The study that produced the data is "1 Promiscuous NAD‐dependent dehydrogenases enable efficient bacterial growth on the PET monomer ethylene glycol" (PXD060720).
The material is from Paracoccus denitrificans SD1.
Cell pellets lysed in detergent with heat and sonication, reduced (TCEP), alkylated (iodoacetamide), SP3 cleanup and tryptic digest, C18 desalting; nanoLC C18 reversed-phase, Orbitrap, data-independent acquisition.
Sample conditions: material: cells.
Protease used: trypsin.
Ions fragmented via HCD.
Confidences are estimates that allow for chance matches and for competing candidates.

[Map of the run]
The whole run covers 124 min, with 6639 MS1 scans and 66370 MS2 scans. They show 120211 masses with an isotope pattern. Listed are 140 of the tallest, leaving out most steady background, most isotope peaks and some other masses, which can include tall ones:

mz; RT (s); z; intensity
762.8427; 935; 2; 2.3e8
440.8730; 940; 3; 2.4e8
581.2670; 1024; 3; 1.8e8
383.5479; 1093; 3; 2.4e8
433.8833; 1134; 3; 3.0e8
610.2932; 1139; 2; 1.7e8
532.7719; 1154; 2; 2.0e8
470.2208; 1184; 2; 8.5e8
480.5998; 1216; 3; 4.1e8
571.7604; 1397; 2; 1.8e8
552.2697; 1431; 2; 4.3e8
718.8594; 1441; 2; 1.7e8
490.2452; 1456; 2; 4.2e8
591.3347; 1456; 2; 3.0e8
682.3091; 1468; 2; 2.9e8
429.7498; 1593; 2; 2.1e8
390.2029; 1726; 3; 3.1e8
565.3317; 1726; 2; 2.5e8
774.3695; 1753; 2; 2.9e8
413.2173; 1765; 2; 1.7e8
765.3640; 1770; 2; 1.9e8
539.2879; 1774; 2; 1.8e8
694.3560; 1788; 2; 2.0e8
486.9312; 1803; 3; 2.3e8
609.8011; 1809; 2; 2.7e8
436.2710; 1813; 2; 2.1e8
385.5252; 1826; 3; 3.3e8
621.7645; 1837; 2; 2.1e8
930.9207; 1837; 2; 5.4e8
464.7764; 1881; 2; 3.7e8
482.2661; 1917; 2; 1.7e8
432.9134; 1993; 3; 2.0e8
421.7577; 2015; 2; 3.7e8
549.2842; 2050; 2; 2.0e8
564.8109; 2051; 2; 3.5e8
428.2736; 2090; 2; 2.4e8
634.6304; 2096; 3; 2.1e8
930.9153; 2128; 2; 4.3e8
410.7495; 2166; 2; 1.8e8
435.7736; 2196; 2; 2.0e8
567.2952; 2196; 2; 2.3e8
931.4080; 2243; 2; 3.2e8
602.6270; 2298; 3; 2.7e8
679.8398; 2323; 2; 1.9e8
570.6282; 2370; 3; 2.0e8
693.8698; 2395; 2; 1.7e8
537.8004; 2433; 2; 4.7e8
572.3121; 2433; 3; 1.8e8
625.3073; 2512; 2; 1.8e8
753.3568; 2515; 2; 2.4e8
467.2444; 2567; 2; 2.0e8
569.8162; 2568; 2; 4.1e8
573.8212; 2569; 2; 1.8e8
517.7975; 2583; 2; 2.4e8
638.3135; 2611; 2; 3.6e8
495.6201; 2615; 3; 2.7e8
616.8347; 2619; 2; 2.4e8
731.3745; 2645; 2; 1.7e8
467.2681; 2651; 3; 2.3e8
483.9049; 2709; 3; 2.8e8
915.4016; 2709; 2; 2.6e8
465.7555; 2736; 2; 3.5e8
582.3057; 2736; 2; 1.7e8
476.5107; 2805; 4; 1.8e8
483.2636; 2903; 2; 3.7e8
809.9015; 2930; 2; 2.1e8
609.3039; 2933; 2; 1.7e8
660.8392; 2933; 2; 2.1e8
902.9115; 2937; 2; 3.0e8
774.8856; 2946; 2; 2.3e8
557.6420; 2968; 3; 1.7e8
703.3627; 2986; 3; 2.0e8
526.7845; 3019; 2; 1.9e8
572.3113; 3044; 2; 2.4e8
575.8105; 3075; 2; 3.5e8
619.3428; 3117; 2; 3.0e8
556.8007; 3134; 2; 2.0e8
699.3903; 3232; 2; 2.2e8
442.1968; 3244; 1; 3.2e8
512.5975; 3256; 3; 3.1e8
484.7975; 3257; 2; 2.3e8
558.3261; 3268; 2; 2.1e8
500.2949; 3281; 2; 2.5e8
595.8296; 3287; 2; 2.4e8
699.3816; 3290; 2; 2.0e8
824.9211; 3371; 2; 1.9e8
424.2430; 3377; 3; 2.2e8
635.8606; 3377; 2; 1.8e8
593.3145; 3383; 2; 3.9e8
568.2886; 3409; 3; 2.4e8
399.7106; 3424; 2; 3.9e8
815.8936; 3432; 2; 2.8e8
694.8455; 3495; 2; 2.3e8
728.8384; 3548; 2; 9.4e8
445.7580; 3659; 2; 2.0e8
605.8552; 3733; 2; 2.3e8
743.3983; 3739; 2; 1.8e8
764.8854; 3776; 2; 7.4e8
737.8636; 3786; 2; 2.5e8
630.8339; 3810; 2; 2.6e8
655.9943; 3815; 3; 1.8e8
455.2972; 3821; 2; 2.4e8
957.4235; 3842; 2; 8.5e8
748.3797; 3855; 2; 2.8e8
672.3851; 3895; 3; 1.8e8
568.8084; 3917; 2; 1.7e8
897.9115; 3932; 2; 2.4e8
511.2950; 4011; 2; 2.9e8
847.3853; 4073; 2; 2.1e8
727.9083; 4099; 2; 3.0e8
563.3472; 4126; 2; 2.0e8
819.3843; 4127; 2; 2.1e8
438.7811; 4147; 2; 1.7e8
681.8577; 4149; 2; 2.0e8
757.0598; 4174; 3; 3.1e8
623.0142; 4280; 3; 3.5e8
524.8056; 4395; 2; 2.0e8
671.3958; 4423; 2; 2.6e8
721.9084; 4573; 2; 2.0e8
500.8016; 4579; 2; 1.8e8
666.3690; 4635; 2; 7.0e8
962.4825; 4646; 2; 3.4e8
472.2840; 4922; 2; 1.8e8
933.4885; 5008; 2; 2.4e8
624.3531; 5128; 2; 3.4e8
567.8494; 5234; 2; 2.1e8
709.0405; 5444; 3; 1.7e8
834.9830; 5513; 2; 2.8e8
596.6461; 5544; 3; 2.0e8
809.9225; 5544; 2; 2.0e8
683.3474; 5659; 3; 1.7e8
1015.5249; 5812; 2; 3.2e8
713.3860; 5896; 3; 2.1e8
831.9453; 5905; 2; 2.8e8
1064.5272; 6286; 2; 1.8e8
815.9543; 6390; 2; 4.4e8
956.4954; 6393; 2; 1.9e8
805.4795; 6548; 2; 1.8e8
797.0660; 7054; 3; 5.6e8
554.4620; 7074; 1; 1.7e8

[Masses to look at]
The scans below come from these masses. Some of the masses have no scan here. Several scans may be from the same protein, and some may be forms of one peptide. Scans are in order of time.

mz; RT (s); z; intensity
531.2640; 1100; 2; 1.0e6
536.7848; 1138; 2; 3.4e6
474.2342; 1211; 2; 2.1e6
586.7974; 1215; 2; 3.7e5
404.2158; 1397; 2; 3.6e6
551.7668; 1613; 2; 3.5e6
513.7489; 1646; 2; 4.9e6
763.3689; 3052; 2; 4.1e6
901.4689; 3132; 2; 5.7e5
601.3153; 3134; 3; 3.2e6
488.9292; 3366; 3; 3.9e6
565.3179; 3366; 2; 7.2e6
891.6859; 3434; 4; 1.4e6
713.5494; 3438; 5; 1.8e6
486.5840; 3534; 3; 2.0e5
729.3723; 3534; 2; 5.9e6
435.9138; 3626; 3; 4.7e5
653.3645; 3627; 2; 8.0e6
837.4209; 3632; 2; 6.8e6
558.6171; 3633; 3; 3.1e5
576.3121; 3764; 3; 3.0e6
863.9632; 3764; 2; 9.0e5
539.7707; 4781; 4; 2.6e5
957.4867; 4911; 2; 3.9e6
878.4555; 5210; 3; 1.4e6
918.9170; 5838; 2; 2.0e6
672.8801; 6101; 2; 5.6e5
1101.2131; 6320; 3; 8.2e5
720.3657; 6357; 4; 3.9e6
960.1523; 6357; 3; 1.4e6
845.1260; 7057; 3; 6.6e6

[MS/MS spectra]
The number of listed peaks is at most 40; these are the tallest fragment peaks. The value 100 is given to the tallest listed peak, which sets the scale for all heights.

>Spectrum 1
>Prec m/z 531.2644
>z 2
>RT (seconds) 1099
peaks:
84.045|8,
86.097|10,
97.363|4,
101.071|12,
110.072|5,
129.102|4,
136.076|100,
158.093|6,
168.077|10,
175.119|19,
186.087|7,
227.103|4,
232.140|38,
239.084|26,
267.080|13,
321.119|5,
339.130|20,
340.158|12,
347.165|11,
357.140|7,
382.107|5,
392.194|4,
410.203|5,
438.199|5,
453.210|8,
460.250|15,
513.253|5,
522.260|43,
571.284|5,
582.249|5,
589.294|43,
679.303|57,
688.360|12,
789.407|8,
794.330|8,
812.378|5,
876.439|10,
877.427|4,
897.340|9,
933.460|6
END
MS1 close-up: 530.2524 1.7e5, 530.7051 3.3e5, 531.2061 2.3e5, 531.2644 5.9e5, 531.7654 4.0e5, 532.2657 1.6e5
Matched peaks:
| m/z | ion |
|---|---|
| 175.119 | y1 |
| 232.140 | y2 |
| 347.165 | y3 |
| 460.250 | y4 |
| 589.294 | y5 |
| 688.360 | y6 |
| 789.407 | y7 |
| 876.439 | y8 |
| 933.460 | y9 |
| 186.087 | b2 |
| 571.284 | y5-H2O |
| 168.077 | b2-H2O |
| 357.140 | b4-NH3 |
| 812.378 | b8-H2O |
| 101.071 | a1 |
| 158.093 | a2 |
| 522.260 | precursor-H2O^2+ |
| 84.045 | imm. E-H2O |
| 86.097 | imm. L/I |
Proposed sequence: QGSTVEIDGR
Match confidence: almost certain
From: propionyl-CoA carboxylase (Pden_3684, A1B8A7)

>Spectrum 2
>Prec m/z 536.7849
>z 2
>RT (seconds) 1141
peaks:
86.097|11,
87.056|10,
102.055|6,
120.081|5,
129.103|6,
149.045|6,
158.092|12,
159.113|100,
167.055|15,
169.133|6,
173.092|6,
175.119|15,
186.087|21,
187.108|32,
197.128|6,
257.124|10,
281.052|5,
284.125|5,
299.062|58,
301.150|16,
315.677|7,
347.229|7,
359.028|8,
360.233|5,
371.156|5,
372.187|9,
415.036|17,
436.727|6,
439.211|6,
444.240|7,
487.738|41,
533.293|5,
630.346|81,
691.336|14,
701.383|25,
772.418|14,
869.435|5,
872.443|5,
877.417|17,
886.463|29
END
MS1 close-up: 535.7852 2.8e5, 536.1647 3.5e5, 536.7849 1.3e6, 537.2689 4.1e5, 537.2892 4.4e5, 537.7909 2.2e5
Matched peaks:
| m/z | ion |
|---|---|
| 347.229 | y3 |
| 533.293 | y5 |
| 630.346 | y6 |
| 315.677 | y6^2+ |
| 701.383 | y7 |
| 772.418 | y8 |
| 886.463 | y9 |
| 187.108 | b2 |
| 301.150 | b3 |
| 372.187 | b4 |
| 129.103 | y1-H2O |
| 869.435 | y9-NH3 |
| 284.125 | b3-NH3 |
| 159.113 | a2 |
| 158.092 | internal NA-CO |
| 186.087 | internal NA |
| 257.124 | internal NAA |
| 371.156 | internal PGES |
| 86.097 | imm. L/I |
| 87.056 | imm. N |
| 102.055 | imm. E |
Proposed sequence: SVNAAPGESLK
Match confidence: almost certain
From: propionyl-CoA carboxylase (Pden_3684, A1B8A7)

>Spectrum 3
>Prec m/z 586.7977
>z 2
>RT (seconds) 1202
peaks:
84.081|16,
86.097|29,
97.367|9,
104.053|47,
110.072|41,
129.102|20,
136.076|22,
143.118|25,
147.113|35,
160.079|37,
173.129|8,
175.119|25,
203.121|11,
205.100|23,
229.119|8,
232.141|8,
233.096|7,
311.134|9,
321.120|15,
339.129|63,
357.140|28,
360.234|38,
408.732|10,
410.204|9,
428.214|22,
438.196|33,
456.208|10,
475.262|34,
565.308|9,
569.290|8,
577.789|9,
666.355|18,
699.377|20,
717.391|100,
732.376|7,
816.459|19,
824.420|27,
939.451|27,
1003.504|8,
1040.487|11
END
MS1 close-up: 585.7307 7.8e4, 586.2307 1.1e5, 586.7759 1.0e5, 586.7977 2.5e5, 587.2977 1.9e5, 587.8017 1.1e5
Matched peaks:
| m/z | ion |
|---|---|
| 147.113 | y1 |
| 360.234 | y3 |
| 475.262 | y4 |
| 717.391 | y6 |
| 816.459 | y7 |
| 408.732 | y7^2+ |
| 357.140 | b4 |
| 456.208 | b5 |
| 129.102 | y1-H2O |
| 699.377 | y6-H2O |
| 339.129 | b4-H2O |
| 438.196 | b5-H2O |
| 428.214 | a5 |
| 577.789 | precursor-H2O^2+ |
| 229.119 | internal VE |
| 84.081 | imm. K-NH3 |
| 86.097 | imm. L/I |
Proposed sequence: (pyro)-QGSTVEIDGRK
Match confidence: almost certain
From: propionyl-CoA carboxylase (Pden_3684, A1B8A7)

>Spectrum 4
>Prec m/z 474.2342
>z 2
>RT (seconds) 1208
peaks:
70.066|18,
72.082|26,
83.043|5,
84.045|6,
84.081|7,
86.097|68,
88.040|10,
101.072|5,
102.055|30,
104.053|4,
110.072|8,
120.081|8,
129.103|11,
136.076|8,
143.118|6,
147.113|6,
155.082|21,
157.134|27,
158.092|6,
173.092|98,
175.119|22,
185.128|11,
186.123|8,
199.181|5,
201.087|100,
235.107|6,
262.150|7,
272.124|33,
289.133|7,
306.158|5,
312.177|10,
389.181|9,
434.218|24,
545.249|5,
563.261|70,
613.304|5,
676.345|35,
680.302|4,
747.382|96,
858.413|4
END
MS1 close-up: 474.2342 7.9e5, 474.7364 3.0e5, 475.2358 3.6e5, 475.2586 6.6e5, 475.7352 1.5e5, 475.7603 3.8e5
Matched peaks:
| m/z | ion |
|---|---|
| 175.119 | y1 |
| 306.158 | y2 |
| 434.218 | y3 |
| 563.261 | y4 |
| 676.345 | y5 |
| 747.382 | y6 |
| 201.087 | b2 |
| 272.124 | b3 |
| 158.092 | y1-NH3 |
| 289.133 | y2-NH3 |
| 545.249 | y4-H2O |
| 858.413 | y7-H2O |
| 173.092 | a2 |
| 157.134 | internal AI-CO |
| 185.128 | internal AI |
| 84.045 | imm. E-H2O |
| 86.097 | imm. L/I |
| 101.072 | imm. Q |
| 102.055 | imm. E |
| 104.053 | imm. M |
Proposed sequence: AEAIEQMR
Match confidence: almost certain
From: propionyl-CoA carboxylase (Pden_3684, A1B8A7)

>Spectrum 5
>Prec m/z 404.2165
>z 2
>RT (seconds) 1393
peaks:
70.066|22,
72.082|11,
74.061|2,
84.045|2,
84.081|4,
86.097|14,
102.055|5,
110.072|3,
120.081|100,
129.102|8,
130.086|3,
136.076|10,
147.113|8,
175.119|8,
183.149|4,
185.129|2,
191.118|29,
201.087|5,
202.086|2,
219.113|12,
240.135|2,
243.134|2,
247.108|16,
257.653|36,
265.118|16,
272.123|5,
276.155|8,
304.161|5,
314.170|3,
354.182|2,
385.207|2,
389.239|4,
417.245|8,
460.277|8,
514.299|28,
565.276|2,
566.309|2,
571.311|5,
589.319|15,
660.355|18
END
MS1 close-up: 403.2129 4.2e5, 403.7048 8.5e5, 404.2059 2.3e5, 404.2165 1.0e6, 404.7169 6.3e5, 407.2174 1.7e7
Matched peaks:
| m/z | ion |
|---|---|
| 147.113 | y1 |
| 276.155 | y2 |
| 389.239 | y3 |
| 460.277 | y4 |
| 589.319 | y5 |
| 660.355 | y6 |
| 219.113 | b2 |
| 129.102 | y1-H2O |
| 130.086 | y1-NH3 |
| 571.311 | y5-H2O |
| 191.118 | a2 |
| 185.129 | internal AL |
| 201.087 | internal AE |
| 243.134 | internal LE |
| 272.123 | internal AEA |
| 314.170 | internal EAL |
| 385.207 | internal AEAL |
| 84.045 | imm. E-H2O |
| 84.081 | imm. K-NH3 |
| 86.097 | imm. L/I |
| 102.055 | imm. E |
| 120.081 | imm. F |
Proposed sequence: FAEALEK
Match confidence: almost certain
From: propionyl-CoA carboxylase (Pden_3684, A1B8A7)

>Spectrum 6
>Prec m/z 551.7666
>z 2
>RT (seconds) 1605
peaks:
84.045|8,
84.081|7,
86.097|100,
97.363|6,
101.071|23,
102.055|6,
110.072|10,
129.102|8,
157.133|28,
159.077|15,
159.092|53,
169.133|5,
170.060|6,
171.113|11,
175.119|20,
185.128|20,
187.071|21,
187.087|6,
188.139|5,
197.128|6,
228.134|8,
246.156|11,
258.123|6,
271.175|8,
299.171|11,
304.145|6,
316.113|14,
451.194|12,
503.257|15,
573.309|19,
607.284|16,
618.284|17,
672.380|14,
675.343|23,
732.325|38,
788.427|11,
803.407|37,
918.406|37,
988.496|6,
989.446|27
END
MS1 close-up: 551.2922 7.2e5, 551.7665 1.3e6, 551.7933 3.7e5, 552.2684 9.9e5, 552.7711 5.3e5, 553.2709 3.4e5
Matched peaks:
| m/z | ion |
|---|---|
| 175.119 | y1 |
| 246.156 | y2 |
| 503.257 | y4 |
| 618.284 | y5 |
| 732.325 | y6 |
| 918.406 | y7 |
| 989.446 | y8 |
| 185.128 | b2 |
| 451.194 | y7-NH3^2+ |
| 157.133 | a2 |
| 258.123 | internal AW |
| 84.045 | imm. E-H2O |
| 86.097 | imm. L/I |
| 101.071 | imm. Q |
| 102.055 | imm. E |
| 159.092 | imm. W |
Proposed sequence: IAWNDQEAR
Match confidence: almost certain
From: propionyl-CoA carboxylase (Pden_3684, A1B8A7)

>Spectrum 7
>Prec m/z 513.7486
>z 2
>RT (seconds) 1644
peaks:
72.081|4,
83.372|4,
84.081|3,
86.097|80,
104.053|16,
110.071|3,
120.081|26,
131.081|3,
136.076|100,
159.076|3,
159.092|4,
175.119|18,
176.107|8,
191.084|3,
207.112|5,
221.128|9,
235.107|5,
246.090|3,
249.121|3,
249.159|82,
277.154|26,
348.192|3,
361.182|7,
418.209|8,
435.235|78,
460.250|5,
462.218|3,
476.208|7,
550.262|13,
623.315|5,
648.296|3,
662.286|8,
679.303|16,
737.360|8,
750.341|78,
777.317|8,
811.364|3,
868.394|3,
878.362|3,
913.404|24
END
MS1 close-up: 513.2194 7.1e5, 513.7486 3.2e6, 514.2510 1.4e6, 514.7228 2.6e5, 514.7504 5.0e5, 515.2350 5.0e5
Matched peaks:
| m/z | ion |
|---|---|
| 175.119 | y1 |
| 435.235 | y3 |
| 550.262 | y4 |
| 679.303 | y5 |
| 750.341 | y6 |
| 913.404 | y7 |
| 277.154 | b2 |
| 348.192 | b3 |
| 418.209 | y3-NH3 |
| 249.159 | a2 |
| 207.112 | internal YA-CO |
| 235.107 | internal YA |
| 86.097 | imm. L/I |
| 136.076 | imm. Y |
Proposed sequence: LYAEDPYR
Match confidence: almost certain
From: propionyl-CoA carboxylase (Pden_3684, A1B8A7)

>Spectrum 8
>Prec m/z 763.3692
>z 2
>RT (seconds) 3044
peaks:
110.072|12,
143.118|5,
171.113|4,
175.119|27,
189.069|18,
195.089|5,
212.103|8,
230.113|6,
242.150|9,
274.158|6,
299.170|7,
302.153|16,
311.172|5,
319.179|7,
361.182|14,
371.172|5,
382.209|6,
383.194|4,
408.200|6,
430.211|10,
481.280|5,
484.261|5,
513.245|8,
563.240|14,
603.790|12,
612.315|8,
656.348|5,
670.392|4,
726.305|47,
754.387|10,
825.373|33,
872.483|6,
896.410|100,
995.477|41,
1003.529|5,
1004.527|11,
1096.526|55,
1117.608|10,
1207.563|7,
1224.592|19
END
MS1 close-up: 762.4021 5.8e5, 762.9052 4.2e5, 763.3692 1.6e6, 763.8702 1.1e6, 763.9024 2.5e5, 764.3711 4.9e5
Matched peaks:
| m/z | ion |
|---|---|
| 175.119 | y1 |
| 361.182 | y3 |
| 563.240 | y5 |
| 726.305 | y6 |
| 825.373 | y7 |
| 896.410 | y8 |
| 995.477 | y9 |
| 1096.526 | y10 |
| 1224.592 | y11 |
| 189.069 | b2 |
| 302.153 | b3 |
| 430.211 | b4 |
| 1207.563 | y11-NH3 |
| 603.790 | y11-H2O^2+ |
| 513.245 | b5-H2O |
| 612.315 | b6-H2O |
| 274.158 | a3 |
| 143.118 | internal GI-CO |
| 171.113 | internal GI |
| 212.103 | internal QT-H2O |
| 230.113 | internal QT |
| 242.150 | internal IQ |
| 299.170 | internal GIQ |
Proposed sequence: MGIQTVAVYSDADR
Match confidence: almost certain
From: propionyl-CoA carboxylase (Pden_3684, A1B8A7)
Looks chimeric with: NVGHLMTTPAVLDR [z=2] - b4 408.200, y6 670.392, y8 872.483, y9 1003.529

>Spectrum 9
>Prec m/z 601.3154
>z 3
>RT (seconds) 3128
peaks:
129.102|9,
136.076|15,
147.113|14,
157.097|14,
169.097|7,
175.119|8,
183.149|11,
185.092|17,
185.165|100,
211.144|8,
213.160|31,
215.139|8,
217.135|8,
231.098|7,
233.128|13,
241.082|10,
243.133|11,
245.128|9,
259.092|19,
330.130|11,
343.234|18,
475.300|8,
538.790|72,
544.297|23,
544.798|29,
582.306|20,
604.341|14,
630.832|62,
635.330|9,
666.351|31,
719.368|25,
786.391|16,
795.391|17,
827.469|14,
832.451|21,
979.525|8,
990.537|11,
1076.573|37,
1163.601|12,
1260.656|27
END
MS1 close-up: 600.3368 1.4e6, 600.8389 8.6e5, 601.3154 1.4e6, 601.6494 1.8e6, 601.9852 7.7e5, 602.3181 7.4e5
Matched peaks:
| m/z | ion |
|---|---|
| 147.113 | y1 |
| 475.300 | y4 |
| 604.341 | y5 |
| 719.368 | y6 |
| 832.451 | y7 |
| 979.525 | y8 |
| 1076.573 | y9 |
| 538.790 | y9^2+ |
| 1163.601 | y10 |
| 582.306 | y10^2+ |
| 1260.656 | y11 |
| 630.832 | y11^2+ |
| 666.351 | y12^2+ |
| 795.391 | y14^2+ |
| 213.160 | b2 |
| 129.102 | y1-H2O |
| 786.391 | y14-H2O^2+ |
| 185.165 | a2 |
| 157.097 | internal PS-CO |
| 169.097 | internal AP |
| 185.092 | internal PS |
| 215.139 | internal IE-CO |
| 217.135 | internal PF-CO |
| 231.098 | internal EE-CO |
| 241.082 | internal EE-H2O |
| 243.133 | internal IE |
| 245.128 | internal PF |
| 259.092 | internal EE |
| 330.130 | internal EEA |
Proposed sequence: VIEEAPSPFLDEATRK
Match confidence: almost certain
From: propionyl-CoA carboxylase (Pden_3684, A1B8A7)

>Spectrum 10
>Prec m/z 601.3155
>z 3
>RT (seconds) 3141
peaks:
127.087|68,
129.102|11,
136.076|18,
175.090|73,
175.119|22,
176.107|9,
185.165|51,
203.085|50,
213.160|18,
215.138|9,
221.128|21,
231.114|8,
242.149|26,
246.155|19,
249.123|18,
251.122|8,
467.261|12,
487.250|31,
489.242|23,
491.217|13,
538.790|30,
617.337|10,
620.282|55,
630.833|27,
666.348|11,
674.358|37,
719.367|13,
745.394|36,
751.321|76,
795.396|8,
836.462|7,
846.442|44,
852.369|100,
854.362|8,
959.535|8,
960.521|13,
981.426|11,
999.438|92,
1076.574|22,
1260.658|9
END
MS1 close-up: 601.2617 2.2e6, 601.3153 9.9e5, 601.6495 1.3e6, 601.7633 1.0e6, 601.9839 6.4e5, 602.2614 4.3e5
The same precursor as scan 9 and at about the same time. Shared peaks include scan 9's b2, y6, y9, y9^2+, y11, y11^2+, y12^2+ and y14^2+.
Matched peaks:
| m/z | ion |
|---|---|
| 719.367 | y6 |
| 1076.574 | y9 |
| 538.790 | y9^2+ |
| 1260.658 | y11 |
| 630.833 | y11^2+ |
| 666.348 | y12^2+ |
| 795.396 | y14^2+ |
| 213.160 | b2 |
| 129.102 | y1-H2O |
| 185.165 | a2 |
Proposed sequence: VIEEAPSPFLDEATRK
Match confidence: highly likely
From: propionyl-CoA carboxylase (Pden_3684, A1B8A7)

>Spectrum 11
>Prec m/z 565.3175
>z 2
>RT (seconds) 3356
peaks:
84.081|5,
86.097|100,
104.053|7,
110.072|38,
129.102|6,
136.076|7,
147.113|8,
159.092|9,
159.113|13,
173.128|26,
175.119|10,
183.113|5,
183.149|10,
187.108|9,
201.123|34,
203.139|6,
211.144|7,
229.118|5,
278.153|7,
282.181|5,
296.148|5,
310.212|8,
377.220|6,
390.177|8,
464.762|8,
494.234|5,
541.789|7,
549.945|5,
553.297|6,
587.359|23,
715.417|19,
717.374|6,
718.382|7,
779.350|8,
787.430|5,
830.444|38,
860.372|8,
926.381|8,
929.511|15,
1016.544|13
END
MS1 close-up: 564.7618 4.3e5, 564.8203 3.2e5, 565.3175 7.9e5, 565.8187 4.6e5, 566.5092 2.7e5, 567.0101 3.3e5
Matched peaks:
| m/z | ion |
|---|---|
| 147.113 | y1 |
| 278.153 | y2 |
| 377.220 | y3 |
| 587.359 | y5 |
| 715.417 | y7 |
| 830.444 | y8 |
| 929.511 | y9 |
| 1016.544 | y10 |
| 201.123 | b2 |
| 129.102 | y1-H2O |
| 183.113 | b2-H2O |
| 282.181 | b3-H2O |
| 173.128 | a2 |
| 159.113 | internal SV-CO |
| 183.149 | internal PL-CO |
| 187.108 | internal SV |
| 211.144 | internal PL |
| 310.212 | internal PLV |
| 84.081 | imm. K-NH3 |
| 86.097 | imm. L/I |
| 104.053 | imm. M |
Proposed sequence: LSVDGAPLVMK
Match confidence: almost certain
From: propionyl-CoA carboxylase (Pden_3684, A1B8A7)

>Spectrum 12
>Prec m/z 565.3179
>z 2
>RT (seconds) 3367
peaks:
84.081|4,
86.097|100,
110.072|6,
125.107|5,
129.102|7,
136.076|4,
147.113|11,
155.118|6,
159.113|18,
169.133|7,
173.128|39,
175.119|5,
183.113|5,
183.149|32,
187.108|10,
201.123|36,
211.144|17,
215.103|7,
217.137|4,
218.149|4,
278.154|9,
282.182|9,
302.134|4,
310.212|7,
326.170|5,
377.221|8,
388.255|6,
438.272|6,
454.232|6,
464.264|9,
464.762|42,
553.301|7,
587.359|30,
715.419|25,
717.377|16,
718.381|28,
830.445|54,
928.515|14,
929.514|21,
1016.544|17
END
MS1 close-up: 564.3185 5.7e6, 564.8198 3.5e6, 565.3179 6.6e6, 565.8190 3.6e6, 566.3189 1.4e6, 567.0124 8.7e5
Same precursor as scan 11 and at about the same time. Recurring here: scan 11's y1, y2, y3, y5, y7, y8, y9 and y10.
Matched peaks:
| m/z | ion |
|---|---|
| 147.113 | y1 |
| 278.154 | y2 |
| 377.221 | y3 |
| 587.359 | y5 |
| 715.419 | y7 |
| 830.445 | y8 |
| 929.514 | y9 |
| 1016.544 | y10 |
| 201.123 | b2 |
| 129.102 | y1-H2O |
| 183.113 | b2-H2O |
| 282.182 | b3-H2O |
| 454.232 | b5-H2O |
| 173.128 | a2 |
| 159.113 | internal SV-CO |
| 183.149 | internal PL-CO |
| 187.108 | internal SV |
| 211.144 | internal PL |
| 215.103 | internal VD |
| 302.134 | internal SVD |
| 310.212 | internal PLV |
| 84.081 | imm. K-NH3 |
| 86.097 | imm. L/I |
Proposed sequence: LSVDGAPLVMK
Match confidence: almost certain
From: propionyl-CoA carboxylase (Pden_3684, A1B8A7)

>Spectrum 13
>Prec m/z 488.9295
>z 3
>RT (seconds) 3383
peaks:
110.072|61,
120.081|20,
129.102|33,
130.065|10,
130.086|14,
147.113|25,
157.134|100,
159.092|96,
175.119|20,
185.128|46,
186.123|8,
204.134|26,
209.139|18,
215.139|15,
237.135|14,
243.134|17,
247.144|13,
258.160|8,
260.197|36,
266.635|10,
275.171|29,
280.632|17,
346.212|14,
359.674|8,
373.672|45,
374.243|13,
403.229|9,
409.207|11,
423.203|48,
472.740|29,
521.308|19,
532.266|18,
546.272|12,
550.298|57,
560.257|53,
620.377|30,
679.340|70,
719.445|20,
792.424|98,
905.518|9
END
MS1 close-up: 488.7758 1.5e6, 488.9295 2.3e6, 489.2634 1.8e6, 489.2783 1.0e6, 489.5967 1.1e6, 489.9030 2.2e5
Matched peaks:
| m/z | ion |
|---|---|
| 147.113 | y1 |
| 204.134 | y2 |
| 275.171 | y3 |
| 374.243 | y4 |
| 521.308 | y5 |
| 620.377 | y6 |
| 719.445 | y7 |
| 905.518 | y8 |
| 237.135 | b2 |
| 423.203 | b4 |
| 560.257 | b5 |
| 280.632 | b5^2+ |
| 373.672 | b6^2+ |
| 472.740 | b8^2+ |
| 546.272 | b9^2+ |
| 129.102 | y1-H2O |
| 130.086 | y1-NH3 |
| 186.123 | y2-H2O |
| 209.139 | a2 |
| 532.266 | a5 |
| 247.144 | internal VF |
| 346.212 | internal VVF |
| 110.072 | imm. H |
| 120.081 | imm. F |
| 159.092 | imm. W |
Proposed sequence: HVGEHWVVFVAGK
Match confidence: almost certain
From: propionyl-CoA carboxylase (Pden_3684, A1B8A7)

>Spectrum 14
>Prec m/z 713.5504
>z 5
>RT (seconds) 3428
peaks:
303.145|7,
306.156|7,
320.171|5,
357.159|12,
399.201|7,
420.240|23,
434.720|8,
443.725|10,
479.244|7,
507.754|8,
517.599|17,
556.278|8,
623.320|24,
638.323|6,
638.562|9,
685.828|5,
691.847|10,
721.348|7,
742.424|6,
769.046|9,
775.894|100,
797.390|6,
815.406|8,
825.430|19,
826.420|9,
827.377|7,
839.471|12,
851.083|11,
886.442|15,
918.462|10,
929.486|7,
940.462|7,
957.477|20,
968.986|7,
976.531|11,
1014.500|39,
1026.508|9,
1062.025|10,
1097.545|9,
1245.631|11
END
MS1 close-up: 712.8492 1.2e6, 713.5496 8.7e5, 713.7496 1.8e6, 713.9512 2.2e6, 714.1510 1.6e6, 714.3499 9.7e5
Matched peaks:
| m/z | ion |
|---|---|
| 742.424 | y8 |
| 839.471 | y9 |
| 420.240 | y9^2+ |
| 976.531 | y10 |
| 1245.631 | y13 |
| 623.320 | y13^2+ |
| 691.847 | y14^2+ |
| 775.894 | y16^2+ |
| 517.599 | y16^3+ |
| 825.430 | y17^2+ |
| 918.462 | y18^2+ |
| 968.986 | y19^2+ |
| 1026.508 | y20^2+ |
| 1062.025 | y21^2+ |
| 1097.545 | y22^2+ |
| 320.171 | b2 |
| 815.406 | b7 |
| 886.442 | b8 |
| 443.725 | b8^2+ |
| 957.477 | b9 |
| 479.244 | b9^2+ |
| 1014.500 | b10 |
| 507.754 | b10^2+ |
| 556.278 | b11^2+ |
| 685.828 | b13^2+ |
| 721.348 | b14^2+ |
| 303.145 | b2-NH3 |
| 797.390 | b7-H2O |
| 399.201 | b7-H2O^2+ |
| 434.720 | b8-H2O^2+ |
| 929.486 | a9 |
| 306.156 | internal PAH |
| 357.159 | internal PMQ |
Proposed sequence: YRPPAETAAGPMQAADTWVPAHPGDHPPAAATGVR
Match confidence: almost certain
From: propionyl-CoA carboxylase (Pden_3684, A1B8A7)

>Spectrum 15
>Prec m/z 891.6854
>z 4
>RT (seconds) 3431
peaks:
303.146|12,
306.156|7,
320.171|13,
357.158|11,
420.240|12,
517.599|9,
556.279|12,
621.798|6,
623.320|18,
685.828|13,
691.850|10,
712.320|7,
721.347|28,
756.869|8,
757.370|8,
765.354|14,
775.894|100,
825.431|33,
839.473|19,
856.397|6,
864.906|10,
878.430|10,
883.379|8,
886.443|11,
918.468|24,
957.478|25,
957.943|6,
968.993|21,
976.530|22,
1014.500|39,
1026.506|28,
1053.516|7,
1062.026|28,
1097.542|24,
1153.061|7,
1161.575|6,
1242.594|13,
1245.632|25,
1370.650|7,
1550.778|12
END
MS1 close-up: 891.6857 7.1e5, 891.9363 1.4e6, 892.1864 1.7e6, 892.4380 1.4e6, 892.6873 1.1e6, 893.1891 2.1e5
Same neutral mass as scan 14, in a different charge state and at about the same time. Recurring here: scan 14's y16^2+, y16^3+, y17^2+, y18^2+, y19^2+, y20^2+, y21^2+ and y22^2+.
Matched peaks:
| m/z | ion |
|---|---|
| 839.473 | y9 |
| 420.240 | y9^2+ |
| 976.530 | y10 |
| 1245.632 | y13 |
| 623.320 | y13^2+ |
| 691.850 | y14^2+ |
| 1550.778 | y16 |
| 775.894 | y16^2+ |
| 517.599 | y16^3+ |
| 825.431 | y17^2+ |
| 918.468 | y18^2+ |
| 968.993 | y19^2+ |
| 1026.506 | y20^2+ |
| 1062.026 | y21^2+ |
| 1097.542 | y22^2+ |
| 1161.575 | y23^2+ |
| 320.171 | b2 |
| 886.443 | b8 |
| 957.478 | b9 |
| 1014.500 | b10 |
| 556.279 | b11^2+ |
| 1242.594 | b12 |
| 621.798 | b12^2+ |
| 1370.650 | b13 |
| 685.828 | b13^2+ |
| 721.347 | b14^2+ |
| 756.869 | b15^2+ |
| 864.906 | b17^2+ |
| 957.943 | b18^2+ |
| 1053.516 | y21-NH3^2+ |
| 1153.061 | y23-NH3^2+ |
| 303.146 | b2-NH3 |
| 856.397 | b17-NH3^2+ |
| 306.156 | internal PAH |
| 357.158 | internal PMQ |
| 757.370 | b15^2+ isotope |
Proposed sequence: YRPPAETAAGPMQAADTWVPAHPGDHPPAAATGVR
Match confidence: almost certain
From: propionyl-CoA carboxylase (Pden_3684, A1B8A7)

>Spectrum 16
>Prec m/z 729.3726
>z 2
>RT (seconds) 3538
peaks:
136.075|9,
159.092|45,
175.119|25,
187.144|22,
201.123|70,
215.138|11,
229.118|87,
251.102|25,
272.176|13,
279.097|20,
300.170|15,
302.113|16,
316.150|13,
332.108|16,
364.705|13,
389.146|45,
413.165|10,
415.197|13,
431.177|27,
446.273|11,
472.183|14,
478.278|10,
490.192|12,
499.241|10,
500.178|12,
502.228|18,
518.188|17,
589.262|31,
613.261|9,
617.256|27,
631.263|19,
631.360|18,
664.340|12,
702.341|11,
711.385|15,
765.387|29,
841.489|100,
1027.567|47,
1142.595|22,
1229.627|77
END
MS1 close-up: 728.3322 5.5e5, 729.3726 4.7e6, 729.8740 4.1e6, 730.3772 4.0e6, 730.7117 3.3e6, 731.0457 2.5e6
Matched peaks:
| m/z | ion |
|---|---|
| 175.119 | y1 |
| 446.273 | y4 |
| 364.705 | y7^2+ |
| 841.489 | y8 |
| 1027.567 | y9 |
| 1142.595 | y10 |
| 1229.627 | y11 |
| 229.118 | b2 |
| 316.150 | b3 |
| 431.177 | b4 |
| 617.256 | b5 |
| 413.165 | b4-H2O |
| 201.123 | a2 |
| 589.262 | a5 |
| 272.176 | internal WL-CO |
| 300.170 | internal WL |
| 302.113 | internal DW |
| 332.108 | internal ESD |
| 389.146 | internal SDW |
| 415.197 | internal DWL |
| 502.228 | internal SDWL |
| 518.188 | internal ESDW |
| 159.092 | imm. W |
Proposed sequence: VESDWLPGQSLAR
Match confidence: almost certain
From: propionyl-CoA carboxylase (Pden_3684, A1B8A7)

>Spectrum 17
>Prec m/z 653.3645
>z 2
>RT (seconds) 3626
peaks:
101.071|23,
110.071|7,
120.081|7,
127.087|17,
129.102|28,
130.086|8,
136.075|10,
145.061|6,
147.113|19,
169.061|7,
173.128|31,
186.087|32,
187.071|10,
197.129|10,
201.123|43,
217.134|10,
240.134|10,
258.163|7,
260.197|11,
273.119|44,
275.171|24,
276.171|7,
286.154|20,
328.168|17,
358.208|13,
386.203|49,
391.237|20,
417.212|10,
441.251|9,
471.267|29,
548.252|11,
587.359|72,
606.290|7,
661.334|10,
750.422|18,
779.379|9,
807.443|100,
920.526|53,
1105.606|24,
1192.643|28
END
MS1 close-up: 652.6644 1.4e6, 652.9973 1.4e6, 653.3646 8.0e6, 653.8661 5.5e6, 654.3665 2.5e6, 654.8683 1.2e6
Matched peaks:
| m/z | ion |
|---|---|
| 147.113 | y1 |
| 260.197 | y2 |
| 391.237 | y3 |
| 587.359 | y5 |
| 750.422 | y6 |
| 807.443 | y7 |
| 920.526 | y8 |
| 1105.606 | y10 |
| 1192.643 | y11 |
| 201.123 | b2 |
| 386.203 | b4 |
| 129.102 | y1-H2O |
| 130.086 | y1-NH3 |
| 240.134 | b3-H2O |
| 173.128 | a2 |
| 358.208 | a4 |
| 145.061 | internal SG |
| 186.087 | internal GQ |
| 197.129 | internal PV |
| 273.119 | internal SGQ |
| 328.168 | internal PVM |
| 417.212 | internal GYPV |
| 441.251 | internal PVMI |
| 101.071 | imm. Q |
| 136.075 | imm. Y |
Proposed sequence: ISGQIGYPVMIK
Match confidence: almost certain
From: propionyl-CoA carboxylase (Pden_3684, A1B8A7)

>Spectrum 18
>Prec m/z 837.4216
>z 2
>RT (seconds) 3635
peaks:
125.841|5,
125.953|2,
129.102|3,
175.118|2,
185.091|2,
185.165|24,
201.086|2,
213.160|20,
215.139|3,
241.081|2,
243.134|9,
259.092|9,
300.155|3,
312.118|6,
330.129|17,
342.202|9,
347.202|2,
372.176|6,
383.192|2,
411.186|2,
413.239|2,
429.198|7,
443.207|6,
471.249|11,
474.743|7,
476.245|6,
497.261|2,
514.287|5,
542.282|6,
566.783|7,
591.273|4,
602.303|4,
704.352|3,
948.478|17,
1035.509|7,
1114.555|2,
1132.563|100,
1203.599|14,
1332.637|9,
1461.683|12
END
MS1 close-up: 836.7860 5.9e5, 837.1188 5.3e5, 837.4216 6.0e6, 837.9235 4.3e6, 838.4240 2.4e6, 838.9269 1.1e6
Compared with scan 9, the neutral mass is about 128.10 Da lighter. Recurring here: that scan's b2. Shifted by that mass: that scan's y4 to 347.202 (y3 here), y5 to 476.245 (y4 here), y6 to 591.273 (y5 here), y7 to 704.352 (y6 here), y9 to 948.478 (y8 here).
Matched peaks:
| m/z | ion |
|---|---|
| 175.118 | y1 |
| 347.202 | y3 |
| 476.245 | y4 |
| 591.273 | y5 |
| 704.352 | y6 |
| 948.478 | y8 |
| 474.743 | y8^2+ |
| 1035.509 | y9 |
| 1132.563 | y10 |
| 566.783 | y10^2+ |
| 1203.599 | y11 |
| 602.303 | y11^2+ |
| 1332.637 | y12 |
| 1461.683 | y13 |
| 213.160 | b2 |
| 342.202 | b3 |
| 471.249 | b4 |
| 542.282 | b5 |
| 1114.555 | y10-H2O |
| 185.165 | a2 |
| 514.287 | a5 |
| 185.091 | internal PS |
| 201.086 | internal EA |
| 215.139 | internal IE-CO |
| 241.081 | internal EE-H2O |
| 243.134 | internal IE |
| 259.092 | internal EE |
| 312.118 | internal EEA-H2O |
| 330.129 | internal EEA |
| 372.176 | internal IEE |
| 429.198 | internal LDEA |
Proposed sequence: VIEEAPSPFLDEATR
Match confidence: almost certain
From: propionyl-CoA carboxylase (Pden_3684, A1B8A7)

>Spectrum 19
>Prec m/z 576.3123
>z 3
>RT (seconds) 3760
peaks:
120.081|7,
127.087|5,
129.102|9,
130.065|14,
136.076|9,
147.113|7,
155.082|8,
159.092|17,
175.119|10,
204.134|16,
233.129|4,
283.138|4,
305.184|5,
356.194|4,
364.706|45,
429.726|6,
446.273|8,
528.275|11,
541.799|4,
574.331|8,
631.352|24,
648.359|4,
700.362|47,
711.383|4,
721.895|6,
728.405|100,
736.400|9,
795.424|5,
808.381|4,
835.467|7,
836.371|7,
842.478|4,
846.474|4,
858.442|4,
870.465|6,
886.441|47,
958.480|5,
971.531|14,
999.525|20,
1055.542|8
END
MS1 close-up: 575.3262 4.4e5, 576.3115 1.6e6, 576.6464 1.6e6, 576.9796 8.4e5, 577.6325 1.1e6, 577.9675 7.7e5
Relative to scan 16, the neutral mass is about 269.18 Da heavier. The peaks in common include scan 16's y1, y4 and y7^2+. Shifted by that mass: that scan's b4 to 700.362 (b6 here), b5 to 886.441 (b7 here).
Matched peaks:
| m/z | ion |
|---|---|
| 175.119 | y1 |
| 446.273 | y4 |
| 574.331 | y5 |
| 631.352 | y6 |
| 728.405 | y7 |
| 364.706 | y7^2+ |
| 700.362 | b6 |
| 886.441 | b7 |
| 999.525 | b8 |
| 711.383 | y7-NH3 |
| 356.194 | y7-NH3^2+ |
| 127.087 | b2-NH3^2+ |
| 858.442 | a7 |
| 971.531 | a8 |
| 155.082 | internal PG |
| 283.138 | internal PGQ |
| 159.092 | imm. W |
Proposed sequence: LRVESDWLPGQSLAR
Match confidence: almost certain
From: propionyl-CoA carboxylase (Pden_3684, A1B8A7)

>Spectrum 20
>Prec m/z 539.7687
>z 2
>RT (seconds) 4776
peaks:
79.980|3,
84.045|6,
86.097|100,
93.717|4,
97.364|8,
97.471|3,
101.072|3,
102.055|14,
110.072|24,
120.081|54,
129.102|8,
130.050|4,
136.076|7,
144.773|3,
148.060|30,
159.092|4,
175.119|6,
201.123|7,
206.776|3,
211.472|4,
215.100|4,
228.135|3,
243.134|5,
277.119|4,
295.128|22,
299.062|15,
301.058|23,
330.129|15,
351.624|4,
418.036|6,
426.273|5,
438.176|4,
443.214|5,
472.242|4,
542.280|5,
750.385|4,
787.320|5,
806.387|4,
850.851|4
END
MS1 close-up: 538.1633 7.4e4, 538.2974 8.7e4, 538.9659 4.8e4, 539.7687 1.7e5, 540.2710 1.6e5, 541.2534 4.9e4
Matched peaks:
| m/z | ion |
|---|---|
| 148.060 | y1 |
| 295.128 | y2 |
| 215.100 | b2 |
| 330.129 | b3 |
| 542.280 | b5 |
| 130.050 | y1-H2O |
| 277.119 | y2-H2O |
| 243.134 | internal IE |
| 443.214 | internal DDVI |
| 84.045 | imm. E-H2O |
| 86.097 | imm. L/I |
| 102.055 | imm. E |
| 120.081 | imm. F |
Proposed sequence: VDDVIIEFE
Match confidence: more likely than not
From: propionyl-CoA carboxylase (Pden_3684, A1B8A7), if the peptide is right

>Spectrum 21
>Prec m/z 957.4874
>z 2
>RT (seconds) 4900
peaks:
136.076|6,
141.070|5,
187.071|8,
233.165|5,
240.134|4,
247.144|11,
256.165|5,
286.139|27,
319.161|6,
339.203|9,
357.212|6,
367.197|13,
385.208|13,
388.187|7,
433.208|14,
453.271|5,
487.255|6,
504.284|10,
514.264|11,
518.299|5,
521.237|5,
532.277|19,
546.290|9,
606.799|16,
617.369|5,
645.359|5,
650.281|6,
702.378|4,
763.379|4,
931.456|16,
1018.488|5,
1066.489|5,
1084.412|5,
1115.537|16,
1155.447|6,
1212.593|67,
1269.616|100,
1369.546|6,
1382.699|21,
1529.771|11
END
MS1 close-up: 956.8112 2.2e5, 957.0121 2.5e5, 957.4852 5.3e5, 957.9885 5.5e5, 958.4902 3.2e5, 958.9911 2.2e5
Matched peaks:
| m/z | ion |
|---|---|
| 319.161 | y3 |
| 521.237 | y5 |
| 650.281 | y6 |
| 931.456 | y9 |
| 1018.488 | y10 |
| 1115.537 | y11 |
| 1212.593 | y12 |
| 606.799 | y12^2+ |
| 1269.616 | y13 |
| 1382.699 | y14 |
| 1529.771 | y15 |
| 187.071 | b2 |
| 286.139 | b3 |
| 385.208 | b4 |
| 532.277 | b5 |
| 645.359 | b6 |
| 702.378 | b7 |
| 367.197 | b4-H2O |
| 514.264 | b5-H2O |
| 357.212 | a4 |
| 504.284 | a5 |
| 617.369 | a6 |
| 247.144 | internal VF |
| 256.165 | internal GVV |
Proposed sequence: EGVVFIGPPSPAIEAMGDK
Match confidence: almost certain
From: propionyl-CoA carboxylase (Pden_3684, A1B8A7)

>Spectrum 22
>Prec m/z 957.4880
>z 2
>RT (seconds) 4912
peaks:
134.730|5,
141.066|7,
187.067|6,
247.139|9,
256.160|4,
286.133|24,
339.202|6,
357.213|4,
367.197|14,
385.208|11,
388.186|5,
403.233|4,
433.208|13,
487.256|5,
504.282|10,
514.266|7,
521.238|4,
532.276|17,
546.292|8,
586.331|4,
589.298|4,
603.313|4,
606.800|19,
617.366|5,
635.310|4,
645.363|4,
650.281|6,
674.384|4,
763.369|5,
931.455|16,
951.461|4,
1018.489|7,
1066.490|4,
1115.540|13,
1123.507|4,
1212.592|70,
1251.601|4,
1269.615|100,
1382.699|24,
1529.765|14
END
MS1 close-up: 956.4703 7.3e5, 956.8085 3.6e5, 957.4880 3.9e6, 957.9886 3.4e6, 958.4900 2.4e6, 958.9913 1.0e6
Same precursor as scan 21 and at about the same time. Recurring here: scan 21's y9, y10, y11, y12, y12^2+, y13, y14 and y15.
Matched peaks:
| m/z | ion |
|---|---|
| 521.238 | y5 |
| 650.281 | y6 |
| 763.369 | y7 |
| 931.455 | y9 |
| 1018.489 | y10 |
| 1115.540 | y11 |
| 1212.592 | y12 |
| 606.800 | y12^2+ |
| 1269.615 | y13 |
| 635.310 | y13^2+ |
| 1382.699 | y14 |
| 1529.765 | y15 |
| 385.208 | b4 |
| 532.276 | b5 |
| 645.363 | b6 |
| 1251.601 | y13-H2O |
| 367.197 | b4-H2O |
| 514.266 | b5-H2O |
| 357.213 | a4 |
| 504.282 | a5 |
| 617.366 | a6 |
| 403.233 | internal GVVF |
Proposed sequence: EGVVFIGPPSPAIEAMGDK
Match confidence: almost certain
From: propionyl-CoA carboxylase (Pden_3684, A1B8A7)

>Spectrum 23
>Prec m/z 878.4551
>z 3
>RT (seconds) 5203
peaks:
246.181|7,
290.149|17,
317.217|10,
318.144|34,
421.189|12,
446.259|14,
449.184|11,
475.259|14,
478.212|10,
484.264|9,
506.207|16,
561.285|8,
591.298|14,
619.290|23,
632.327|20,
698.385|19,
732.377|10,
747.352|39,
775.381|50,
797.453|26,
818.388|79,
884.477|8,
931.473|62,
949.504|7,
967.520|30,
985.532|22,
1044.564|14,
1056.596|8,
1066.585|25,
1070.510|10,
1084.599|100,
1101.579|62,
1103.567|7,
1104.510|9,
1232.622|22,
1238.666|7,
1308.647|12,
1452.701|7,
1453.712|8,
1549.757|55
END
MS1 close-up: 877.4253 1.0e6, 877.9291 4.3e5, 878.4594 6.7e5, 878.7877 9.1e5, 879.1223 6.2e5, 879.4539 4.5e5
Matched peaks:
| m/z | ion |
|---|---|
| 246.181 | y2 |
| 317.217 | y3 |
| 446.259 | y4 |
| 561.285 | y5 |
| 632.327 | y6 |
| 747.352 | y7 |
| 818.388 | y8 |
| 931.473 | y9 |
| 1044.564 | y10 |
| 1101.579 | y11 |
| 1232.622 | y12 |
| 1452.701 | y14 |
| 1549.757 | y15 |
| 775.381 | y15^2+ |
| 698.385 | b7 |
| 797.453 | b8 |
| 884.477 | b9 |
| 985.532 | b10 |
| 1084.599 | b11 |
| 1238.666 | b13 |
| 967.520 | b10-H2O |
| 484.264 | b10-H2O^2+ |
| 1066.585 | b11-H2O |
| 318.144 | internal PGY |
| 449.184 | internal PGYM |
| 506.207 | internal PGYMG |
| 619.290 | internal PGYMGL |
| 1453.712 | y14 isotope |
Proposed sequence: KLAQEAGVSTVPGYMGLIADADEAVK
Match confidence: almost certain
From: propionyl-CoA carboxylase (Pden_3684, A1B8A7)

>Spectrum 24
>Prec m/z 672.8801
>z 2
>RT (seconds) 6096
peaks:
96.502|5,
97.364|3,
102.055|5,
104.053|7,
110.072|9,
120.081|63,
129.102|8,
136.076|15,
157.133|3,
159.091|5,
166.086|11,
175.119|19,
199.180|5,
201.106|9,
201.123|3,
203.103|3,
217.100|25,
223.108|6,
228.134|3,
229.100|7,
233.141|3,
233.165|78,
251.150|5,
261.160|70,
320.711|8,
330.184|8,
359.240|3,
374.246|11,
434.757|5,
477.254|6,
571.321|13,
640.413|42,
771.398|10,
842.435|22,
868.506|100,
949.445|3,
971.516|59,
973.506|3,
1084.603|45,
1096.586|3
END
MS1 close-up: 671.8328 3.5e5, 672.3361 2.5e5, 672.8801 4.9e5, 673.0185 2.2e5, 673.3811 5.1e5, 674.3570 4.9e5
Matched peaks:
| m/z | ion |
|---|---|
| 175.119 | y1 |
| 640.413 | y6 |
| 320.711 | y6^2+ |
| 868.506 | y8 |
| 434.757 | y8^2+ |
| 971.516 | y9 |
| 1084.603 | y10 |
| 261.160 | b2 |
| 374.246 | b3 |
| 477.254 | b4 |
| 233.165 | a2 |
| 201.106 | internal PM-CO |
| 217.100 | internal LC |
| 229.100 | internal PM |
| 330.184 | internal LLC |
| 104.053 | imm. M |
| 120.081 | imm. F |
Proposed sequence: FLLCPMPGLVVR
Match confidence: highly likely
From: propionyl-CoA carboxylase (Pden_3684, A1B8A7)

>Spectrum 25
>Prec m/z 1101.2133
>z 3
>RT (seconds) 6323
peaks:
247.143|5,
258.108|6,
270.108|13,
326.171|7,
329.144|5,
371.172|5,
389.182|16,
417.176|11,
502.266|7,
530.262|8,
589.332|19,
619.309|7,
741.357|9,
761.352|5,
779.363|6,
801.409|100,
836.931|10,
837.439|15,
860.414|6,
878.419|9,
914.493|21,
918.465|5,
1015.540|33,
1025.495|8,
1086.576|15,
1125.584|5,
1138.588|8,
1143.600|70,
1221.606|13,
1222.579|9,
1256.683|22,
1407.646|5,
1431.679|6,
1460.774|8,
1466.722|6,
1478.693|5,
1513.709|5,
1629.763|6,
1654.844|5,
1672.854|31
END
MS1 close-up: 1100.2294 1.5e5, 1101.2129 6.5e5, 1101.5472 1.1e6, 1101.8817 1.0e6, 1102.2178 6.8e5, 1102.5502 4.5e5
Matched peaks:
| m/z | ion |
|---|---|
| 589.332 | y5 |
| 801.409 | y7 |
| 914.493 | y8 |
| 1015.540 | y9 |
| 1086.576 | y10 |
| 1143.600 | y11 |
| 1256.683 | y12 |
| 1460.774 | y14 |
| 1672.854 | y16 |
| 836.931 | y16^2+ |
| 918.465 | y17^2+ |
| 247.143 | b2 |
| 619.309 | b6 |
| 878.419 | b9 |
| 1025.495 | b10 |
| 1138.588 | b11 |
| 1466.722 | b14 |
| 1629.763 | b15 |
| 1125.584 | y11-H2O |
| 1654.844 | y16-H2O |
| 860.414 | b9-H2O |
| 258.108 | internal QE |
| 270.108 | internal PDG |
| 326.171 | internal LPD |
| 329.144 | internal AQE |
| 417.176 | internal PDGF |
| 530.262 | internal PDGFL |
| 837.439 | y16^2+ isotope |
Proposed sequence: FVSGDISTAFIAQEYPDGFLGATLPDAEITR
Match confidence: almost certain
From: propionyl-CoA carboxylase (Pden_3684, A1B8A7)

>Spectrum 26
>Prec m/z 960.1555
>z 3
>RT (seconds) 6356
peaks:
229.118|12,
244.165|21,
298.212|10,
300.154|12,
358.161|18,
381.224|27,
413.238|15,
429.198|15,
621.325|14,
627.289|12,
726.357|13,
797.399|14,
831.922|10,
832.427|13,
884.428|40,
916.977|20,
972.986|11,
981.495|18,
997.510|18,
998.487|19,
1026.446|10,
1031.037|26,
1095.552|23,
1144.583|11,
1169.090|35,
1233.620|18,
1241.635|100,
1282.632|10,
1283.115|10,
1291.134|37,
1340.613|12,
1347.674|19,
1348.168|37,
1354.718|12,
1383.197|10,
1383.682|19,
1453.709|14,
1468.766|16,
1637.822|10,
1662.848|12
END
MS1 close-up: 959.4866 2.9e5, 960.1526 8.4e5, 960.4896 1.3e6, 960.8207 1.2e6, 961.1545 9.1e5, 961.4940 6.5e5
Matched peaks:
| m/z | ion |
|---|---|
| 244.165 | y2 |
| 381.224 | y3 |
| 627.289 | y5 |
| 726.357 | y6 |
| 797.399 | y7 |
| 884.428 | y8 |
| 997.510 | y9 |
| 1144.583 | y10 |
| 1241.635 | y11 |
| 621.325 | y11^2+ |
| 1354.718 | y12 |
| 1468.766 | y13 |
| 1662.848 | y15 |
| 831.922 | y15^2+ |
| 916.977 | y17^2+ |
| 981.495 | y18^2+ |
| 1031.037 | y19^2+ |
| 1095.552 | y20^2+ |
| 1169.090 | y21^2+ |
| 1233.620 | y22^2+ |
| 1291.134 | y23^2+ |
| 1347.674 | y24^2+ |
| 1383.197 | y25^2+ |
| 298.212 | b3 |
| 413.238 | b4 |
| 1637.822 | b15 |
| 972.986 | y18-NH3^2+ |
| 1282.632 | y23-NH3^2+ |
| 229.118 | internal LD |
| 300.154 | internal ALD |
| 358.161 | internal LDE |
| 429.198 | internal ALDE |
| 832.427 | y15^2+ isotope |
| 1348.168 | y24^2+ isotope |
Proposed sequence: LALDEFEVEGIGHNLPFLSAVMDHPK
Match confidence: almost certain
From: propionyl-CoA carboxylase (Pden_3684, A1B8A7)

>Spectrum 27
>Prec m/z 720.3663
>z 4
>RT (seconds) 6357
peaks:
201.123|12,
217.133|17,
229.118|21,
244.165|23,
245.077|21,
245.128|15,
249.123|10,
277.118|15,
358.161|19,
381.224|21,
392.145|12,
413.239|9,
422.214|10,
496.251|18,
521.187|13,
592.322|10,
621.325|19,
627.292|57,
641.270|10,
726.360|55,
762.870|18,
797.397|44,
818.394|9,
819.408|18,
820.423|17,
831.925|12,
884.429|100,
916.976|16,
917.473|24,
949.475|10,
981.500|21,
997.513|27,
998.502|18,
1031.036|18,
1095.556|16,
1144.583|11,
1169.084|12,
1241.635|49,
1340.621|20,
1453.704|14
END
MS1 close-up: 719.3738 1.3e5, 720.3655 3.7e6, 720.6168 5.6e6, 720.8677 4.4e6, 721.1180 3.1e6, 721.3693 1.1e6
The same neutral mass as scan 26, in a different charge state and at about the same time. Recurring here: scan 26's y11, y11^2+, y15^2+, y17^2+, y18^2+, y19^2+, y20^2+ and y21^2+.
Matched peaks:
| m/z | ion |
|---|---|
| 244.165 | y2 |
| 381.224 | y3 |
| 496.251 | y4 |
| 627.292 | y5 |
| 726.360 | y6 |
| 797.397 | y7 |
| 884.429 | y8 |
| 997.513 | y9 |
| 1144.583 | y10 |
| 1241.635 | y11 |
| 621.325 | y11^2+ |
| 831.925 | y15^2+ |
| 916.976 | y17^2+ |
| 981.500 | y18^2+ |
| 1031.036 | y19^2+ |
| 1095.556 | y20^2+ |
| 1169.084 | y21^2+ |
| 413.239 | b4 |
| 818.394 | b7 |
| 762.870 | b14^2+ |
| 819.408 | b15^2+ |
| 201.123 | internal LS |
| 217.133 | internal PF-CO |
| 229.118 | internal LD |
| 245.077 | internal DE |
| 245.128 | internal PF |
| 249.123 | internal EF-CO |
| 277.118 | internal EF |
| 358.161 | internal LDE |
| 392.145 | internal DEF |
| 422.214 | internal IGHN |
| 521.187 | internal DEFE |
| 917.473 | y17^2+ isotope |
Proposed sequence: LALDEFEVEGIGHNLPFLSAVMDHPK
Match confidence: almost certain
From: propionyl-CoA carboxylase (Pden_3684, A1B8A7)

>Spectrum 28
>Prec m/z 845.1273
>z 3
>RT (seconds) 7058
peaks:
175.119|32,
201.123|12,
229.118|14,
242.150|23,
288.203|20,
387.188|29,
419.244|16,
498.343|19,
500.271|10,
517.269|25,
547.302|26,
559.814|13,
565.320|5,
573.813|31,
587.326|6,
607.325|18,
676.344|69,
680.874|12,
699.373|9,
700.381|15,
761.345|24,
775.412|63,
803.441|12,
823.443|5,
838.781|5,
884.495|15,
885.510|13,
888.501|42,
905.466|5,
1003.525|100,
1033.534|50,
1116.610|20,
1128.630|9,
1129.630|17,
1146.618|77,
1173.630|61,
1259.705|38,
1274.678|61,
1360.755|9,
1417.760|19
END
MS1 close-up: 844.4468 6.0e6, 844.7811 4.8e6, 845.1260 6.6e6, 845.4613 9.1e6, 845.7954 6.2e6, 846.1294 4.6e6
Matched peaks:
| m/z | ion |
|---|---|
| 175.119 | y1 |
| 288.203 | y2 |
| 419.244 | y3 |
| 547.302 | y4 |
| 676.344 | y5 |
| 775.412 | y6 |
| 888.501 | y7 |
| 1003.525 | y8 |
| 1116.610 | y9 |
| 1173.630 | y10 |
| 587.326 | y10^2+ |
| 1274.678 | y11 |
| 242.150 | b2 |
| 607.325 | b5 |
| 803.441 | b7 |
| 1033.534 | b9 |
| 517.269 | b9^2+ |
| 1146.618 | b10 |
| 573.813 | b10^2+ |
| 1259.705 | b11 |
| 1360.755 | b12 |
| 680.874 | b12^2+ |
| 1417.760 | b13 |
| 823.443 | b15^2+ |
| 700.381 | b13-H2O^2+ |
| 201.123 | internal VT |
| 229.118 | internal VE |
| 387.188 | internal TGID |
Proposed sequence: LQVEHPVTELITGIDLVEQMIR
Match confidence: almost certain
From: propionyl-CoA carboxylase (Pden_3684, A1B8A7)

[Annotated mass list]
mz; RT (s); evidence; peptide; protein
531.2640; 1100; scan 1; QGSTVEIDGR; propionyl-CoA carboxylase (A1B8A7)
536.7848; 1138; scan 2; SVNAAPGESLK; propionyl-CoA carboxylase (A1B8A7)
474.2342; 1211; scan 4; AEAIEQMR; propionyl-CoA carboxylase (A1B8A7)
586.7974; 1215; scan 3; (pyro)-QGSTVEIDGRK; propionyl-CoA carboxylase (A1B8A7)
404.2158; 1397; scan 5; FAEALEK; propionyl-CoA carboxylase (A1B8A7)
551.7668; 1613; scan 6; IAWNDQEAR; propionyl-CoA carboxylase (A1B8A7)
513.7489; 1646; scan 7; LYAEDPYR; propionyl-CoA carboxylase (A1B8A7)
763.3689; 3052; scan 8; MGIQTVAVYSDADR; propionyl-CoA carboxylase (A1B8A7)
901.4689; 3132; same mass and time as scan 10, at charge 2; VIEEAPSPFLDEATRK; propionyl-CoA carboxylase (A1B8A7)
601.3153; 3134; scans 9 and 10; VIEEAPSPFLDEATRK; propionyl-CoA carboxylase (A1B8A7)
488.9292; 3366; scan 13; HVGEHWVVFVAGK; propionyl-CoA carboxylase (A1B8A7)
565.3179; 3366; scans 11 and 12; LSVDGAPLVMK; propionyl-CoA carboxylase (A1B8A7)
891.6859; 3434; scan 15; YRPPAETAAGPMQAADTWVPAHPGDHPPAAATGVR; propionyl-CoA carboxylase (A1B8A7)
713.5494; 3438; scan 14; YRPPAETAAGPMQAADTWVPAHPGDHPPAAATGVR; propionyl-CoA carboxylase (A1B8A7)
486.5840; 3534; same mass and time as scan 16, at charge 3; VESDWLPGQSLAR; propionyl-CoA carboxylase (A1B8A7)
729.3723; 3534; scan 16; VESDWLPGQSLAR; propionyl-CoA carboxylase (A1B8A7)
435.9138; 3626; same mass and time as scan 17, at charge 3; ISGQIGYPVMIK; propionyl-CoA carboxylase (A1B8A7)
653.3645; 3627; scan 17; ISGQIGYPVMIK; propionyl-CoA carboxylase (A1B8A7)
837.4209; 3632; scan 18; VIEEAPSPFLDEATR; propionyl-CoA carboxylase (A1B8A7)
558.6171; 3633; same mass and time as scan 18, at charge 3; VIEEAPSPFLDEATR; propionyl-CoA carboxylase (A1B8A7)
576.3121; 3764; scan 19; LRVESDWLPGQSLAR; propionyl-CoA carboxylase (A1B8A7)
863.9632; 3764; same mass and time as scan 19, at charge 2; LRVESDWLPGQSLAR; propionyl-CoA carboxylase (A1B8A7)
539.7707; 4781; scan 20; VDDVIIEFE (uncertain); propionyl-CoA carboxylase (A1B8A7), if the peptide is right
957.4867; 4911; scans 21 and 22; EGVVFIGPPSPAIEAMGDK; propionyl-CoA carboxylase (A1B8A7)
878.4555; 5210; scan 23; KLAQEAGVSTVPGYMGLIADADEAVK; propionyl-CoA carboxylase (A1B8A7)
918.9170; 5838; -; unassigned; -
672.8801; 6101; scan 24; FLLCPMPGLVVR; propionyl-CoA carboxylase (A1B8A7)
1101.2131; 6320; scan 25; FVSGDISTAFIAQEYPDGFLGATLPDAEITR; propionyl-CoA carboxylase (A1B8A7)
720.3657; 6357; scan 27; LALDEFEVEGIGHNLPFLSAVMDHPK; propionyl-CoA carboxylase (A1B8A7)
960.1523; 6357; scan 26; LALDEFEVEGIGHNLPFLSAVMDHPK; propionyl-CoA carboxylase (A1B8A7)
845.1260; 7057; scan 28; LQVEHPVTELITGIDLVEQMIR; propionyl-CoA carboxylase (A1B8A7)

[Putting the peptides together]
- Scans 1, 2, 3, 4, 5, 6, 7, 8, 9, 10, 11, 12, 13, 14, 15, 16, 17, 18, 19, 21, 22, 23, 24, 25, 26, 27 and 28: 22 peptides of propionyl-CoA carboxylase (Pden_3684, A1B8A7). These scans cover residues 24-37, 91-116, 121-158, 170-178, 238-253, 293-314, 339-346, 358-392, 422-486, 515-527, 538-574, 618-629 and 666-676 of its 685 residues. Scan 20 may belong here too.